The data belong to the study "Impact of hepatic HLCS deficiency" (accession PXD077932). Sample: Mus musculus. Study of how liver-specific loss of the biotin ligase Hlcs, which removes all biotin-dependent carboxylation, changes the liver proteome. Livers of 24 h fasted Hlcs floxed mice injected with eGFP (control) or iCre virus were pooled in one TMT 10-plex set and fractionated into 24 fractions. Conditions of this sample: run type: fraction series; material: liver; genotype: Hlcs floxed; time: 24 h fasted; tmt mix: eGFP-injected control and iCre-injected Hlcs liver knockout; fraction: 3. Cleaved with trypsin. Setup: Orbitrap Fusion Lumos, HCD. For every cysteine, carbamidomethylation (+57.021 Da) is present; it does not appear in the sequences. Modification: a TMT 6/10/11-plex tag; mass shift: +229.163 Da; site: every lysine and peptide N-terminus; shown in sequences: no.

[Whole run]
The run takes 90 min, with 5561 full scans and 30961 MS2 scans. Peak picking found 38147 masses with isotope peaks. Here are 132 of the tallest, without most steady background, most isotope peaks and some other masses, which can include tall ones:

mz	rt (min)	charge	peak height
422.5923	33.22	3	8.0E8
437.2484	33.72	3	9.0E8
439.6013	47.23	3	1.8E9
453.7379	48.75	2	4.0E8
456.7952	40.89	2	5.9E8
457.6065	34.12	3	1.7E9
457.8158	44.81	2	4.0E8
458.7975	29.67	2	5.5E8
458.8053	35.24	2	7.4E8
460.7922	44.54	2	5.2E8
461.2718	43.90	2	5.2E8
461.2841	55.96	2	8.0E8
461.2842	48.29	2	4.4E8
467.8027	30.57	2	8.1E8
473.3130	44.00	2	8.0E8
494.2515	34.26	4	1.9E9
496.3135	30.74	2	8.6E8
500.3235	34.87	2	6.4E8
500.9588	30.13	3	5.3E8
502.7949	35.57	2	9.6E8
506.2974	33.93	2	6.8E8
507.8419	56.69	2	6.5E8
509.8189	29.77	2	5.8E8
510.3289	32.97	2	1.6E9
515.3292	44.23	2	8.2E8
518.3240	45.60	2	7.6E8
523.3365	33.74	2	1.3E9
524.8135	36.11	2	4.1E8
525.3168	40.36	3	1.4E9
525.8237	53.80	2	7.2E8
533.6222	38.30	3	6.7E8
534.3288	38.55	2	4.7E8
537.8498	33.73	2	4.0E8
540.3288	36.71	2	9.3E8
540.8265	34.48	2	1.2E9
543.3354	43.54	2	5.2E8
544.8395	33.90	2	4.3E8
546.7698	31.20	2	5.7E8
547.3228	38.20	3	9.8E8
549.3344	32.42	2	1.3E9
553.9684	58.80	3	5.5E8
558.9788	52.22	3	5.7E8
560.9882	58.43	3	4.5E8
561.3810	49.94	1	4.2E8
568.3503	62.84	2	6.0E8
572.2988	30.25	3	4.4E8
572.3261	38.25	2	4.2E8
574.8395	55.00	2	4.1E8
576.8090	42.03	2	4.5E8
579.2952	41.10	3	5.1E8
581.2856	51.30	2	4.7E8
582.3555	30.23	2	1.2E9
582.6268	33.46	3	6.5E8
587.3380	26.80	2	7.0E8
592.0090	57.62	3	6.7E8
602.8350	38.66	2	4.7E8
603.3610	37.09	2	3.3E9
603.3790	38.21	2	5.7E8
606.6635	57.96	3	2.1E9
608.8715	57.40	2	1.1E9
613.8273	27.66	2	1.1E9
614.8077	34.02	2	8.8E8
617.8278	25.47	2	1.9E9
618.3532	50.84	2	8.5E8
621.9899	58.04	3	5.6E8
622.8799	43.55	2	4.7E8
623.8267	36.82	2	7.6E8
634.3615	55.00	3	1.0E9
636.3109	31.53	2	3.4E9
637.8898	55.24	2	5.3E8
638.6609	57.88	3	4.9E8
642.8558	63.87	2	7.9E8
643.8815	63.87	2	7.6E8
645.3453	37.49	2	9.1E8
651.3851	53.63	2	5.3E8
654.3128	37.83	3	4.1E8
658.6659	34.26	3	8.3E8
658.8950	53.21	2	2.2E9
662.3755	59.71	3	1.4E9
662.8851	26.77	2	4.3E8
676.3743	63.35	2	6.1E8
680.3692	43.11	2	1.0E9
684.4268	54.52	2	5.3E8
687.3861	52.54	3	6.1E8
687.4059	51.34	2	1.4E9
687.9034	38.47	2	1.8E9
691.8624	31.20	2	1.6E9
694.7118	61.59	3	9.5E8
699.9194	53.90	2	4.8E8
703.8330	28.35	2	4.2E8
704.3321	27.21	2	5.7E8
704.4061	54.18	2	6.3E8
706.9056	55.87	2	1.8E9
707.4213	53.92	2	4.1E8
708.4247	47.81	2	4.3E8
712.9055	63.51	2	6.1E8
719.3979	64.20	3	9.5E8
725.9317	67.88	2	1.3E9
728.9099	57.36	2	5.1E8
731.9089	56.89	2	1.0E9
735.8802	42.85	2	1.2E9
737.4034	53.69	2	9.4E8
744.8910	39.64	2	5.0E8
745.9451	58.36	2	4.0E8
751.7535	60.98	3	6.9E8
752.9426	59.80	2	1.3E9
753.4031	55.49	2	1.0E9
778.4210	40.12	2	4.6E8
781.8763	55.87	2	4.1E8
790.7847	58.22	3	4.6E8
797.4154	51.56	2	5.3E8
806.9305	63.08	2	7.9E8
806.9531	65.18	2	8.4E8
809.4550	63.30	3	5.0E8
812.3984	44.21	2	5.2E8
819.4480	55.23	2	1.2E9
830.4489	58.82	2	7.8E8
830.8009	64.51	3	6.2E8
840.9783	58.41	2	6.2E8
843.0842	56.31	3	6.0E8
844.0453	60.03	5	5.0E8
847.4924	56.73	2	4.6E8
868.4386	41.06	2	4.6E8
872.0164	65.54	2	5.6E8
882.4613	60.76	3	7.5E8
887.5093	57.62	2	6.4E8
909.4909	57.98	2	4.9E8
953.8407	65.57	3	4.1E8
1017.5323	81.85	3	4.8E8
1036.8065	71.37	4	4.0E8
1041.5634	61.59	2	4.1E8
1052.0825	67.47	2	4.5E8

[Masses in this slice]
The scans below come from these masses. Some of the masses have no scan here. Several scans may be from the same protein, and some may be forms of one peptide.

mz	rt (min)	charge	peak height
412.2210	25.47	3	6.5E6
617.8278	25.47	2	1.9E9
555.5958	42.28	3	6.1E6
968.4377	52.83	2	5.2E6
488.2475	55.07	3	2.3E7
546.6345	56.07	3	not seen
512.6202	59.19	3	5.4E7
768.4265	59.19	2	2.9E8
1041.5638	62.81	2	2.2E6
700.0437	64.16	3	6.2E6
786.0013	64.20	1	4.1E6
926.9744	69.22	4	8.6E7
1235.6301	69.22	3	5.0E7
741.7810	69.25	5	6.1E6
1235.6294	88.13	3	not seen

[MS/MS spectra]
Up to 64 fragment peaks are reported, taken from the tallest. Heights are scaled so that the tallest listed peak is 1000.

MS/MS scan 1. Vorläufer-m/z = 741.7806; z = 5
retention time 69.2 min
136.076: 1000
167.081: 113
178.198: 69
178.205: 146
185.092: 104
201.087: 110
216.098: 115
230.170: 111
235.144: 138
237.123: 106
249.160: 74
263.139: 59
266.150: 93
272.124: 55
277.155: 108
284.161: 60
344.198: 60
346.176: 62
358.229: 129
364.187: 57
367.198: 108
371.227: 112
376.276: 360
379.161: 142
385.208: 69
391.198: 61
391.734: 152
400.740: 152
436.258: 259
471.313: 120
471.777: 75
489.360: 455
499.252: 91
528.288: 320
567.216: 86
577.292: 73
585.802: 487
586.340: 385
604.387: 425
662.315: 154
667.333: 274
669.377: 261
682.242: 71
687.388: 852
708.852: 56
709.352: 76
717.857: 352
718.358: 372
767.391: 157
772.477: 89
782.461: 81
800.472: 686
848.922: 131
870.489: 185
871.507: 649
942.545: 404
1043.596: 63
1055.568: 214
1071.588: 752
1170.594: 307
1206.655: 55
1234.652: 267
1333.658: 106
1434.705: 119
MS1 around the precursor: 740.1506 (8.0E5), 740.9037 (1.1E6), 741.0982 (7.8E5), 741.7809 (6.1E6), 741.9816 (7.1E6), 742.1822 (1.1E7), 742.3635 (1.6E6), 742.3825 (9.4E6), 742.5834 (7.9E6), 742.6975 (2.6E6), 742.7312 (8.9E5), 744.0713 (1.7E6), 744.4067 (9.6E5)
Suggested sequence: QIDTLAAEYPSVTNYLYVTYN[Deamidated]GQEHDIK - 99%
Protein: Carbamoyl-phosphate synthase [ammonia], mitochondrial (Cps1, Q8C196)
Peak assignments: [(136.076, "Imm-Y"), (687.388, "b4"), (1071.588, "b8"), (800.472, "b5"), (871.507, "b6"), (585.802, "y8^2"), (489.360, "y2"), (604.387, "y3"), (942.545, "b7"), (586.340, "b3"), (718.358, "y10^2+i"), (376.276, "y1"), (717.857, "y10^2"), (528.288, "y7^2"), (1170.594, "y8"), (667.333, "y9^2"), (1234.652, "b9"), (669.377, "b4-18"), (1055.568, "y7"), (870.489, "y5"), (767.391, "y11^2"), (662.315, "int PSVTNY"), (379.161, "int TNY"), (235.144, "int YV-28"), (848.922, "y12^2"), (358.229, "b1"), (471.313, "b2"), (1434.705, "y10"), (216.098, "int TN"), (167.081, "int PS-18"), (371.227, "y4^2"), (230.170, "intact tag"), (201.087, "int AE"), (277.155, "int YL"), (1333.658, "y9"), (185.092, "int PS"), (266.150, "int PSV-18"), (499.252, "int PSVTN"), (772.477, "a5"), (782.461, "b5-18"), (709.352, "y10-18^2+i"), (249.160, "int YL-28"), (577.292, "y8-17^2"), (385.208, "int LAAE"), (1043.596, "a8"), (346.176, "int YVT-18"), (391.198, "int NYL"), (284.161, "int PSV"), (263.139, "int YV"), (364.187, "int YVT"), (708.852, "y10-18^2"), (272.124, "int AAE"), (1206.655, "a9")]

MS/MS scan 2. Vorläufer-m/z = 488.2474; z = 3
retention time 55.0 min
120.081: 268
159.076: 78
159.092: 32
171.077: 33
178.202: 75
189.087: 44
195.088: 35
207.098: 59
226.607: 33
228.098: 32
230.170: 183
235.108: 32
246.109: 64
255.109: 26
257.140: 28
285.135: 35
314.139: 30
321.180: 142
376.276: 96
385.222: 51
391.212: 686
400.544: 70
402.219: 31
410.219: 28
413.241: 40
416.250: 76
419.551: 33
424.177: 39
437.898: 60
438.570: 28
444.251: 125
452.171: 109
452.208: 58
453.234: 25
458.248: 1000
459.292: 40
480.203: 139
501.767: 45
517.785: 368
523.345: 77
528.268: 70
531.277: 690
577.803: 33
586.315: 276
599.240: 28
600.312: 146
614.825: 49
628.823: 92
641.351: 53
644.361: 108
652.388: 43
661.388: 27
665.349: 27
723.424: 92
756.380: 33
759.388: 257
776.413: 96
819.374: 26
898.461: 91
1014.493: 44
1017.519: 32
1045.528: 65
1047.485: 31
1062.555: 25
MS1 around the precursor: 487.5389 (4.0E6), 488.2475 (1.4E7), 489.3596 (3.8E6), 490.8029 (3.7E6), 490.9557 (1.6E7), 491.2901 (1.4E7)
Suggested sequence: WDLDRFHGTS - 99%
Protein: Carbamoyl-phosphate synthase [ammonia], mitochondrial (Cps1, Q8C196)
Peak assignments: [(458.248, "b5^2"), (531.277, "b2"), (120.081, "Imm-F"), (759.388, "b4"), (230.170, "intact tag"), (600.312, "b7^2"), (644.361, "b3"), (628.823, "b8^2"), (898.461, "b5-17"), (159.076, "int GT"), (416.250, "b1"), (1045.528, "b6-17"), (246.109, "y3-18"), (207.098, "y2"), (385.222, "int LDR"), (189.087, "y2-18"), (195.088, "int HG"), (285.135, "int FH"), (159.092, "Imm-W"), (1047.485, "y9"), (257.140, "int FH-28"), (819.374, "y7"), (1062.555, "b6")]

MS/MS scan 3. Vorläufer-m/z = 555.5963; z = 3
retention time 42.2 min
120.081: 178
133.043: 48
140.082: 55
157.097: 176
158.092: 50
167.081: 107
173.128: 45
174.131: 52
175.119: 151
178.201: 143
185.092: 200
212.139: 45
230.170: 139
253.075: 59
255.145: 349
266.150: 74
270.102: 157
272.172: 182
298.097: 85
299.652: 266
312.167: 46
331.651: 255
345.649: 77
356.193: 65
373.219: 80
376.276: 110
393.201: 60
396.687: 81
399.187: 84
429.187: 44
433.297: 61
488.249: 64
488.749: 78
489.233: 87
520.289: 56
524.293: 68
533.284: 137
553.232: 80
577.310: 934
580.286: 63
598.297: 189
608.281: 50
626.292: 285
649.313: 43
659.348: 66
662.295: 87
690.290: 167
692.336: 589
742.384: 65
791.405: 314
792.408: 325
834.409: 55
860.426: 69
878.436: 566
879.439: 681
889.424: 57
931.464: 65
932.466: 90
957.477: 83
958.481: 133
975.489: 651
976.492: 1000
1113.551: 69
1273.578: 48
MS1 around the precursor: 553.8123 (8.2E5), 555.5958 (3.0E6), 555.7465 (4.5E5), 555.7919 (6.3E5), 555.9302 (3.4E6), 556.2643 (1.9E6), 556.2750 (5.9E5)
Suggested sequence: M[Dioxidation]CHPSVDGFTPR - 90%
Protein: Carbamoyl-phosphate synthase [ammonia], mitochondrial (Cps1, Q8C196)
Peak assignments: [(577.310, "y5"), (975.489, "y9"), (692.336, "y6"), (878.436, "y8"), (255.145, "y2-17"), (791.405, "y7"), (185.092, "int PS"), (272.172, "y2"), (120.081, "Imm-F"), (157.097, "int PS-28"), (690.290, "b3"), (270.102, "int CH-28"), (175.119, "y1"), (230.170, "intact tag"), (167.081, "int PS-18"), (662.295, "a3"), (298.097, "int CH"), (399.187, "int PSVD"), (957.477, "y9-18"), (373.219, "y3"), (553.232, "b2"), (488.749, "y9^2+i"), (345.649, "b3^2"), (860.426, "y8-18"), (356.193, "y3-17"), (488.249, "y9^2"), (393.201, "b1"), (520.289, "y4"), (158.092, "y1-17"), (133.043, "Imm-C(cam)")]

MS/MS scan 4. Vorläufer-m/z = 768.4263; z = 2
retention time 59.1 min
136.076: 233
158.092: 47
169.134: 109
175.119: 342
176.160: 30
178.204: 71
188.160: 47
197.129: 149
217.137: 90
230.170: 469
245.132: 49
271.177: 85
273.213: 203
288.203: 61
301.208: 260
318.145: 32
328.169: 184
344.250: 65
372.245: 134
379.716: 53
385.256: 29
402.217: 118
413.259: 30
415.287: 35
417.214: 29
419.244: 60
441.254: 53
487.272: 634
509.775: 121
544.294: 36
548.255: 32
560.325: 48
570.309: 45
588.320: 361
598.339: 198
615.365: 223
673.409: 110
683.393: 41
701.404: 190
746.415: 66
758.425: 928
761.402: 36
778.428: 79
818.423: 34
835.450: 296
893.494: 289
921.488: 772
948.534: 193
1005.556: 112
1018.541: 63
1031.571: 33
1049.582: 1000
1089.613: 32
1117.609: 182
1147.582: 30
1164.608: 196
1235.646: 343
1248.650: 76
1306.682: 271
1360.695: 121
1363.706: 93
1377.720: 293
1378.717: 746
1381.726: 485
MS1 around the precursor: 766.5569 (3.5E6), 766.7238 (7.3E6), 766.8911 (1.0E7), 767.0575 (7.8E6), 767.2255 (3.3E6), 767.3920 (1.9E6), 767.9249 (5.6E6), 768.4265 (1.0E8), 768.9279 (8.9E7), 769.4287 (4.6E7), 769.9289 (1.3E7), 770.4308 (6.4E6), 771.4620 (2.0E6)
Suggested sequence: AADTIGYPVMIR - 99%
Protein: Carbamoyl-phosphate synthase [ammonia], mitochondrial (Cps1, Q8C196)
Peak assignments: [(1049.582, "y9"), (758.425, "b6"), (921.488, "b7"), (487.272, "b3"), (230.170, "intact tag"), (588.320, "b4"), (1235.646, "y11"), (175.119, "y1"), (835.450, "y7"), (893.494, "a7"), (301.208, "b1"), (136.076, "Imm-Y"), (615.365, "y5"), (273.213, "a1"), (598.339, "y5-17"), (1164.608, "y10"), (948.534, "y8"), (701.404, "b5"), (328.169, "int PVM"), (1117.609, "b9"), (197.129, "int PV"), (372.245, "b2"), (402.217, "y3-17"), (673.409, "a5"), (169.134, "int PV-28"), (217.137, "int MI-28"), (271.177, "y2-17"), (778.428, "y6"), (1248.650, "b10"), (344.250, "a2"), (1018.541, "b8"), (288.203, "y2"), (419.244, "y3"), (441.254, "int PVMI"), (245.132, "int MI"), (560.325, "a4"), (158.092, "y1-17"), (570.309, "b4-18"), (683.393, "b5-18"), (761.402, "y6-17"), (818.423, "y7-17"), (1031.571, "y9-18"), (1089.613, "a9"), (318.145, "int GYP"), (1147.582, "y10-17"), (417.214, "int GYPV")]

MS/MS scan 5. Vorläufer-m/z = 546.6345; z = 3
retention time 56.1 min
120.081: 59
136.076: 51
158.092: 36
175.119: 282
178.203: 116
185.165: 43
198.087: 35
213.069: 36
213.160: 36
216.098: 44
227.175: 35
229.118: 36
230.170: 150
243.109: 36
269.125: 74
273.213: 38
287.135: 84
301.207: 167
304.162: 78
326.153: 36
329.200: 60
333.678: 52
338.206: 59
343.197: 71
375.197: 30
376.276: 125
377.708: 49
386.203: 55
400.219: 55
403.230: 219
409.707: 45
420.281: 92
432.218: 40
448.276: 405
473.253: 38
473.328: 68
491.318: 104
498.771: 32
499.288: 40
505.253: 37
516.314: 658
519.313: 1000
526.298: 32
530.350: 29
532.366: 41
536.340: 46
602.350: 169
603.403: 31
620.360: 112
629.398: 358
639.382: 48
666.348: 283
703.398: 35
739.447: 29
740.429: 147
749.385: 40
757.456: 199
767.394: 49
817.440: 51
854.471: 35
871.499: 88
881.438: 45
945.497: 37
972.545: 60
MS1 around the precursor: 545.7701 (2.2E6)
Suggested sequence: AFAM[Oxidation]TNQILVER - 99%
Protein: Carbamoyl-phosphate synthase [ammonia], mitochondrial (Cps1, Q8C196)
Peak assignments: [(519.313, "b3"), (516.314, "y4"), (448.276, "b2"), (629.398, "y5"), (666.348, "b4"), (175.119, "y1"), (403.230, "y3"), (757.456, "y6"), (602.350, "b4-64"), (301.207, "b1"), (230.170, "intact tag"), (740.429, "y6-17"), (491.318, "a3"), (420.281, "a2"), (871.499, "y7"), (287.135, "y2-17"), (304.162, "y2"), (972.545, "y8"), (120.081, "Imm-F"), (386.203, "y3-17"), (817.440, "b6-64"), (767.394, "b5"), (881.438, "b6"), (216.098, "int TN"), (185.165, "int LV-28"), (499.288, "y4-17"), (749.385, "b5-18"), (273.213, "a1"), (945.497, "b7-64"), (213.160, "int LV"), (229.118, "int VE"), (158.092, "y1-17"), (243.109, "int NQ"), (703.398, "b5-64"), (198.087, "int TN-18"), (227.175, "int IL"), (854.471, "y7-17"), (739.447, "y6-18")]

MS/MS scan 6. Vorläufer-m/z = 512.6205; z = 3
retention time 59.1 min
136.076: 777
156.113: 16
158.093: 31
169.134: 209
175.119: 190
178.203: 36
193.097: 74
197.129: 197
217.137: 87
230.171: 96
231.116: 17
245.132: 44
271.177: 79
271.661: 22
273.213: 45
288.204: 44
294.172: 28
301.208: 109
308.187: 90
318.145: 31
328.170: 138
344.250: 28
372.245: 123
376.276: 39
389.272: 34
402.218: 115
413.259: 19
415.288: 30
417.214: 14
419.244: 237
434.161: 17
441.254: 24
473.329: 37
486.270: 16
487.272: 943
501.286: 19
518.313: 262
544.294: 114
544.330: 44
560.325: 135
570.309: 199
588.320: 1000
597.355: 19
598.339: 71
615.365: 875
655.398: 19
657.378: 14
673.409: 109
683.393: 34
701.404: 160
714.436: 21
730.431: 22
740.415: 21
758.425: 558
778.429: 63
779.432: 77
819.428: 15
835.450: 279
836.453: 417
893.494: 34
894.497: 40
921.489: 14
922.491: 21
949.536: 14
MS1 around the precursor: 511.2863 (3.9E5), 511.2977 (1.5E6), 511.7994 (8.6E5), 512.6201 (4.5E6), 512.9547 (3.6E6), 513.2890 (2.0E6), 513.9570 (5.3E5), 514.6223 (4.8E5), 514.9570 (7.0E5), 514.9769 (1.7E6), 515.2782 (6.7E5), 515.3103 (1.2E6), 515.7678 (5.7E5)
The same neutral mass as scan 4, at another charge and at about the same time. Recurring here: scan 4's b6, b7, y1, y2, y3, y5, y6 and y7.
Suggested sequence: AADTIGYPVMIR - 99%
Protein: Carbamoyl-phosphate synthase [ammonia], mitochondrial (Cps1, Q8C196)
Peak assignments: [(588.320, "b4"), (487.272, "b3"), (615.365, "y5"), (136.076, "Imm-Y"), (758.425, "b6"), (835.450, "y7"), (518.313, "y4"), (419.244, "y3"), (169.134, "int PV-28"), (570.309, "b4-18"), (197.129, "int PV"), (175.119, "y1"), (701.404, "b5"), (328.170, "int PVM"), (560.325, "a4"), (372.245, "b2"), (402.218, "y3-17"), (301.208, "b1"), (673.409, "a5"), (230.171, "intact tag"), (308.187, "y5^2"), (217.137, "int MI-28"), (271.177, "y2-17"), (598.339, "y5-17"), (778.429, "y6"), (273.213, "a1"), (245.132, "int MI"), (288.204, "y2"), (893.494, "a7"), (683.393, "b5-18"), (318.145, "int GYP"), (158.093, "y1-17"), (344.250, "a2"), (441.254, "int PVMI"), (730.431, "a6"), (740.415, "b6-18"), (501.286, "y4-17"), (231.116, "int VM"), (921.489, "b7"), (417.214, "int GYPV")]

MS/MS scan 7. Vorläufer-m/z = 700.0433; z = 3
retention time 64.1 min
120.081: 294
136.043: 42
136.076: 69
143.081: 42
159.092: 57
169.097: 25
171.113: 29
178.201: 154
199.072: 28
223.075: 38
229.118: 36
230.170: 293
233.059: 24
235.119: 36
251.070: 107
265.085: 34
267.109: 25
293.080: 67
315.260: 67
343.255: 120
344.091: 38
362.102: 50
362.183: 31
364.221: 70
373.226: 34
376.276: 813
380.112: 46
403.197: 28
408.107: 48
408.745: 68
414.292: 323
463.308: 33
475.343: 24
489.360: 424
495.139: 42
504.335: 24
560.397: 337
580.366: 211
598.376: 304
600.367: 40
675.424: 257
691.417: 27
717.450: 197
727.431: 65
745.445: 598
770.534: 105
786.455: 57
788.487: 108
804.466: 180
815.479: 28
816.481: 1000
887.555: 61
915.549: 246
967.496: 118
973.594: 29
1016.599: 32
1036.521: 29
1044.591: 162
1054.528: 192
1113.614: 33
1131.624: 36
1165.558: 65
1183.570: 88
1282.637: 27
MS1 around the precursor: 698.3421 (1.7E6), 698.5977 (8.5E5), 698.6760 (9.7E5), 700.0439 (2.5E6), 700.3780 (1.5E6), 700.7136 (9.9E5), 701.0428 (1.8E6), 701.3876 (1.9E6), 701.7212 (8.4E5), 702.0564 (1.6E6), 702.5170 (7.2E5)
Suggested sequence: IAPSFAVESM[Dioxidation]EDALK - 90%
Protein: Carbamoyl-phosphate synthase [ammonia], mitochondrial (Cps1, Q8C196)
Peak assignments: [(816.481, "b6"), (376.276, "y1"), (745.445, "b5"), (489.360, "y2"), (560.397, "y3"), (414.292, "b2"), (598.376, "b4"), (120.081, "Imm-F"), (230.170, "intact tag"), (675.424, "y4"), (915.549, "b7"), (580.366, "b4-18"), (717.450, "a5"), (1054.528, "y7"), (804.466, "y5"), (1044.591, "b8"), (343.255, "b1"), (967.496, "y6"), (788.487, "a6"), (251.070, "int SM[Dioxidation]"), (1183.570, "y8"), (293.080, "int M[Dioxidation]E"), (315.260, "a1"), (727.431, "b5-18"), (1165.558, "y8-18"), (887.555, "a7"), (786.455, "y5-18"), (362.102, "int ESM[Dioxidation]-18"), (408.107, "int M[Dioxidation]ED"), (380.112, "int ESM[Dioxidation]"), (495.139, "int SM[Dioxidation]ED"), (223.075, "int SM[Dioxidation]-28"), (229.118, "int VE"), (1131.624, "b9"), (265.085, "int M[Dioxidation]E-28"), (1113.614, "b9-18"), (1016.599, "a8"), (171.113, "int AV"), (1036.521, "y7-18"), (403.197, "int APSF"), (1282.637, "y9"), (169.097, "int AP"), (233.059, "int SM[Dioxidation]-18")]

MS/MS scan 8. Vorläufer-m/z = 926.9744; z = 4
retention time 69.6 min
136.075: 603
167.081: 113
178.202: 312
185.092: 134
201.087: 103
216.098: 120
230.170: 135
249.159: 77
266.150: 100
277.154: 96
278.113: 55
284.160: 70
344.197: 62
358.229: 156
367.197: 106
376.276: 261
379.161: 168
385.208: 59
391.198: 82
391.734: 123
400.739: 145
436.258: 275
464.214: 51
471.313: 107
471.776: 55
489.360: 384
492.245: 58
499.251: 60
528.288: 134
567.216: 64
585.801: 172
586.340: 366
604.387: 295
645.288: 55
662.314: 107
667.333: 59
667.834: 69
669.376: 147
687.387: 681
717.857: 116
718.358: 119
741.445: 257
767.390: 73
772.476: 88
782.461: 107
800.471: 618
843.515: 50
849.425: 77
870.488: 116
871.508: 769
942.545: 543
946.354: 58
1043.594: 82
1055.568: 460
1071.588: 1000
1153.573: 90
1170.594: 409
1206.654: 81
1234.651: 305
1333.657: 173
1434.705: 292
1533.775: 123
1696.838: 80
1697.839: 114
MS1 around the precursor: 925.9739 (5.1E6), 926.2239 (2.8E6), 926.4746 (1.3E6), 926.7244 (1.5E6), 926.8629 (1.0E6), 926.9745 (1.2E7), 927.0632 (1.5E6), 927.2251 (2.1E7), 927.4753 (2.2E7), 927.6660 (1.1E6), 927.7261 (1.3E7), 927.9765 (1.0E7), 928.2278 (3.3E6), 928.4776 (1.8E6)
Same neutral mass as scan 1, in a different charge state and at about the same time. Recurring here: that scan's y7^2, y8, y8^2, y9, y9^2, y10, y10^2 and y11^2.
Suggested sequence: QIDTLAAEYPSVTNYLYVTYN[Deamidated]GQEHDIK - 99%
Protein: Carbamoyl-phosphate synthase [ammonia], mitochondrial (Cps1, Q8C196)
Peak assignments: [(1071.588, "b8"), (871.508, "b6"), (687.387, "b4"), (800.471, "b5"), (136.075, "Imm-Y"), (942.545, "b7"), (1055.568, "y7"), (1170.594, "y8"), (489.360, "y2"), (586.340, "b3"), (1234.651, "b9"), (604.387, "y3"), (1434.705, "y10"), (376.276, "y1"), (741.445, "y4"), (1333.657, "y9"), (585.801, "y8^2"), (379.161, "int TNY"), (358.229, "b1"), (669.376, "b4-18"), (230.170, "intact tag"), (185.092, "int PS"), (528.288, "y7^2"), (1533.775, "y11"), (216.098, "int TN"), (718.358, "y10^2+i"), (717.857, "y10^2"), (870.488, "y5"), (1697.839, "y12+i"), (167.081, "int PS-18"), (782.461, "b5-18"), (662.314, "int PSVTNY"), (471.313, "b2"), (201.087, "int AE"), (266.150, "int PSV-18"), (277.154, "int YL"), (1153.573, "y8-17"), (772.476, "a5"), (391.198, "int NYL"), (1043.594, "a8"), (1206.654, "a9"), (1696.838, "y12"), (249.159, "int YL-28"), (767.390, "y11^2"), (284.160, "int PSV"), (667.834, "y9^2+i"), (499.251, "int PSVTN"), (667.333, "y9^2"), (385.208, "int LAAE"), (492.245, "int TNYL"), (278.113, "int NY"), (843.515, "a6")]

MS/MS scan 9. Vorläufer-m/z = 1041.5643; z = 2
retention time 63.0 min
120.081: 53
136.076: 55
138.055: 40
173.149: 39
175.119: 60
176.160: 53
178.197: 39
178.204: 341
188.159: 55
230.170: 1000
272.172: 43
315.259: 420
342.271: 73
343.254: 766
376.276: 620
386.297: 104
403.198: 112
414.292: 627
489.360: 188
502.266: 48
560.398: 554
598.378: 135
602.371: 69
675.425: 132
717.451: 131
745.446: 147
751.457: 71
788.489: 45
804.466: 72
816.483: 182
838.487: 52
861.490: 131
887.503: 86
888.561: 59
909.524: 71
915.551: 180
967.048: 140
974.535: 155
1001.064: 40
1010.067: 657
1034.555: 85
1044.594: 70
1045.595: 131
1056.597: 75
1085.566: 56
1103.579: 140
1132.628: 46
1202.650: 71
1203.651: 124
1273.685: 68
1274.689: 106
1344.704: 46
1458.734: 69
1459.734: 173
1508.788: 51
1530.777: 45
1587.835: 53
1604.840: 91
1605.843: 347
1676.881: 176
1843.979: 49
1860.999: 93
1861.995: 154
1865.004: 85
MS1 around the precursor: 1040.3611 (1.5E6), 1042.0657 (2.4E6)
Compared with scan 7, this peptide measures about 15.99 Da lighter. The peaks in common include that scan's b6, b7, b8, y1, y2, y3, y4 and y5.
Suggested sequence: IAPSFAVESM[Oxidation]EDALK - 99%
Protein: Carbamoyl-phosphate synthase [ammonia], mitochondrial (Cps1, Q8C196)
Peak assignments: [(230.170, "intact tag"), (343.254, "b1"), (414.292, "b2"), (376.276, "y1"), (560.398, "y3"), (315.259, "a1"), (489.360, "y2"), (816.483, "b6"), (915.551, "b7"), (974.535, "y7-64"), (745.446, "b5"), (1103.579, "y8-64"), (598.378, "b4"), (675.425, "y4"), (717.451, "a5"), (403.198, "int APSF"), (1274.689, "y10-64+i"), (386.297, "a2"), (1604.840, "y13-64"), (887.503, "y6-64"), (804.466, "y5"), (1202.650, "y9-64"), (1044.594, "b8"), (1458.734, "b12-64"), (1273.685, "y10-64"), (120.081, "Imm-F"), (502.266, "int PSFAV"), (788.489, "a6")]

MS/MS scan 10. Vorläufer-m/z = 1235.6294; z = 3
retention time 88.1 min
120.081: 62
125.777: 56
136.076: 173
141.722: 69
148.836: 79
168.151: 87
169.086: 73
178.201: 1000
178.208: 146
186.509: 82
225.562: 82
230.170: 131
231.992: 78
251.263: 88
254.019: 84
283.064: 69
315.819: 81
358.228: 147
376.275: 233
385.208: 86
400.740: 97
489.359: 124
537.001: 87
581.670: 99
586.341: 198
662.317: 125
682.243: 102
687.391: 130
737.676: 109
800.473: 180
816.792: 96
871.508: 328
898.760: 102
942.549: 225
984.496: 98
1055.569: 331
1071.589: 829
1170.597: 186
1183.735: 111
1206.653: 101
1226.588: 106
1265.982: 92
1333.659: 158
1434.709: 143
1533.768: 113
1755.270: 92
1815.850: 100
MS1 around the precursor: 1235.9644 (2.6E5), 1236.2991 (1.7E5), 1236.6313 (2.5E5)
The same neutral mass as scan 1, at another charge, but 19 min later. Recurring here: that scan's b7, b8, y1, y2, y7, y8, y9 and y10.
Suggested sequence: QIDTLAAEYPSVTNYLYVTYN[Deamidated]GQEHDIK - 99%
Protein: Carbamoyl-phosphate synthase [ammonia], mitochondrial (Cps1, Q8C196)
Peak assignments: [(1071.589, "b8"), (1055.569, "y7"), (871.508, "b6"), (376.275, "y1"), (942.549, "b7"), (586.341, "b3"), (1170.597, "y8"), (800.473, "b5"), (136.076, "Imm-Y"), (1333.659, "y9"), (358.228, "b1"), (1434.709, "y10"), (230.170, "intact tag"), (687.391, "b4"), (662.317, "int PSVTNY"), (489.359, "y2"), (1533.768, "y11"), (385.208, "int LAAE")]

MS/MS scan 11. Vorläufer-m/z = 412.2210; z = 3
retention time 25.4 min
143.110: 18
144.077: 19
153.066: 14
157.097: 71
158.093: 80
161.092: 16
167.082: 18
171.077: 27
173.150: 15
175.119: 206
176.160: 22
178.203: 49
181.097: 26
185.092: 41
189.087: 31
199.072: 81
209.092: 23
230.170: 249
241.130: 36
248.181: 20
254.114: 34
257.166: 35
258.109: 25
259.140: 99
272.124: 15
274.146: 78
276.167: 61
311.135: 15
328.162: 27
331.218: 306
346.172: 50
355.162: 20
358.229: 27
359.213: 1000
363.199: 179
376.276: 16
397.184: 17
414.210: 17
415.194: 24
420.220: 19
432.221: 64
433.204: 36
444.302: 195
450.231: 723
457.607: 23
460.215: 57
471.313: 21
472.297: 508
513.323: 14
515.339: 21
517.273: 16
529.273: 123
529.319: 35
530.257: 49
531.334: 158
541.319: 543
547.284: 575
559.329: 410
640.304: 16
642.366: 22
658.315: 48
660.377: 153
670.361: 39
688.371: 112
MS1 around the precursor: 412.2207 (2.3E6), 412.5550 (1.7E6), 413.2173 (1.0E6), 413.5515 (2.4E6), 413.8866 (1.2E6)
Suggested sequence: ELSEPSSTR - 99%
Protein: Carbamoyl-phosphate synthase [ammonia], mitochondrial (Cps1, Q8C196)
Peak assignments: [(359.213, "b1"), (450.231, "y4"), (547.284, "y5"), (541.319, "b3-18"), (472.297, "b2"), (559.329, "b3"), (331.218, "a1"), (230.170, "intact tag"), (175.119, "y1"), (444.302, "a2"), (363.199, "y3"), (531.334, "a3"), (660.377, "a4"), (529.273, "y5-18"), (688.371, "b4"), (259.140, "y2-17"), (158.093, "y1-17"), (274.146, "y5^2"), (157.097, "int PS-28"), (432.221, "y4-18"), (276.167, "y2"), (346.172, "y3-17"), (530.257, "y5-17"), (658.315, "y6-18"), (185.092, "int PS"), (670.361, "b4-18"), (433.204, "y4-17"), (254.114, "int PSS-18"), (189.087, "int ST"), (171.077, "int ST-18"), (167.082, "int PS-18"), (161.092, "int ST-28"), (272.124, "int PSS")]

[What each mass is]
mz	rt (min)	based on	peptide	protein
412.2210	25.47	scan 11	ELSEPSSTR	Cps1
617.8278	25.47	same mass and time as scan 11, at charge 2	ELSEPSSTR	Cps1
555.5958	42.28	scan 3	M[Dioxidation]CHPSVDGFTPR	Cps1
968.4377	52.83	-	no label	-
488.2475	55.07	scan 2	WDLDRFHGTS	Cps1
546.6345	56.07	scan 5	AFAM[Oxidation]TNQILVER	Cps1
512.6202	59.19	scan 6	AADTIGYPVMIR	Cps1
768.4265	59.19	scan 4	AADTIGYPVMIR	Cps1
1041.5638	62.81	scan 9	IAPSFAVESM[Oxidation]EDALK	Cps1
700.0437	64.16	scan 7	IAPSFAVESM[Dioxidation]EDALK	Cps1
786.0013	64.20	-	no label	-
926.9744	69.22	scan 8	QIDTLAAEYPSVTNYLYVTYN[Deamidated]GQEHDIK	Cps1
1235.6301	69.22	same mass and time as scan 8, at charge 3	QIDTLAAEYPSVTNYLYVTYN[Deamidated]GQEHDIK	Cps1
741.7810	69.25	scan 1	QIDTLAAEYPSVTNYLYVTYN[Deamidated]GQEHDIK	Cps1
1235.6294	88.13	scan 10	QIDTLAAEYPSVTNYLYVTYN[Deamidated]GQEHDIK	Cps1

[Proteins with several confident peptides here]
- Scans 1, 2, 3, 4, 5, 6, 7, 8, 9, 10 and 11: 7 peptides of Carbamoyl-phosphate synthase [ammonia], mitochondrial (Cps1, Q8C196). These scans cover residues 561-587, 613-624, 776-785, 815-826, 842-850 and 943-970 of its 1500 residues.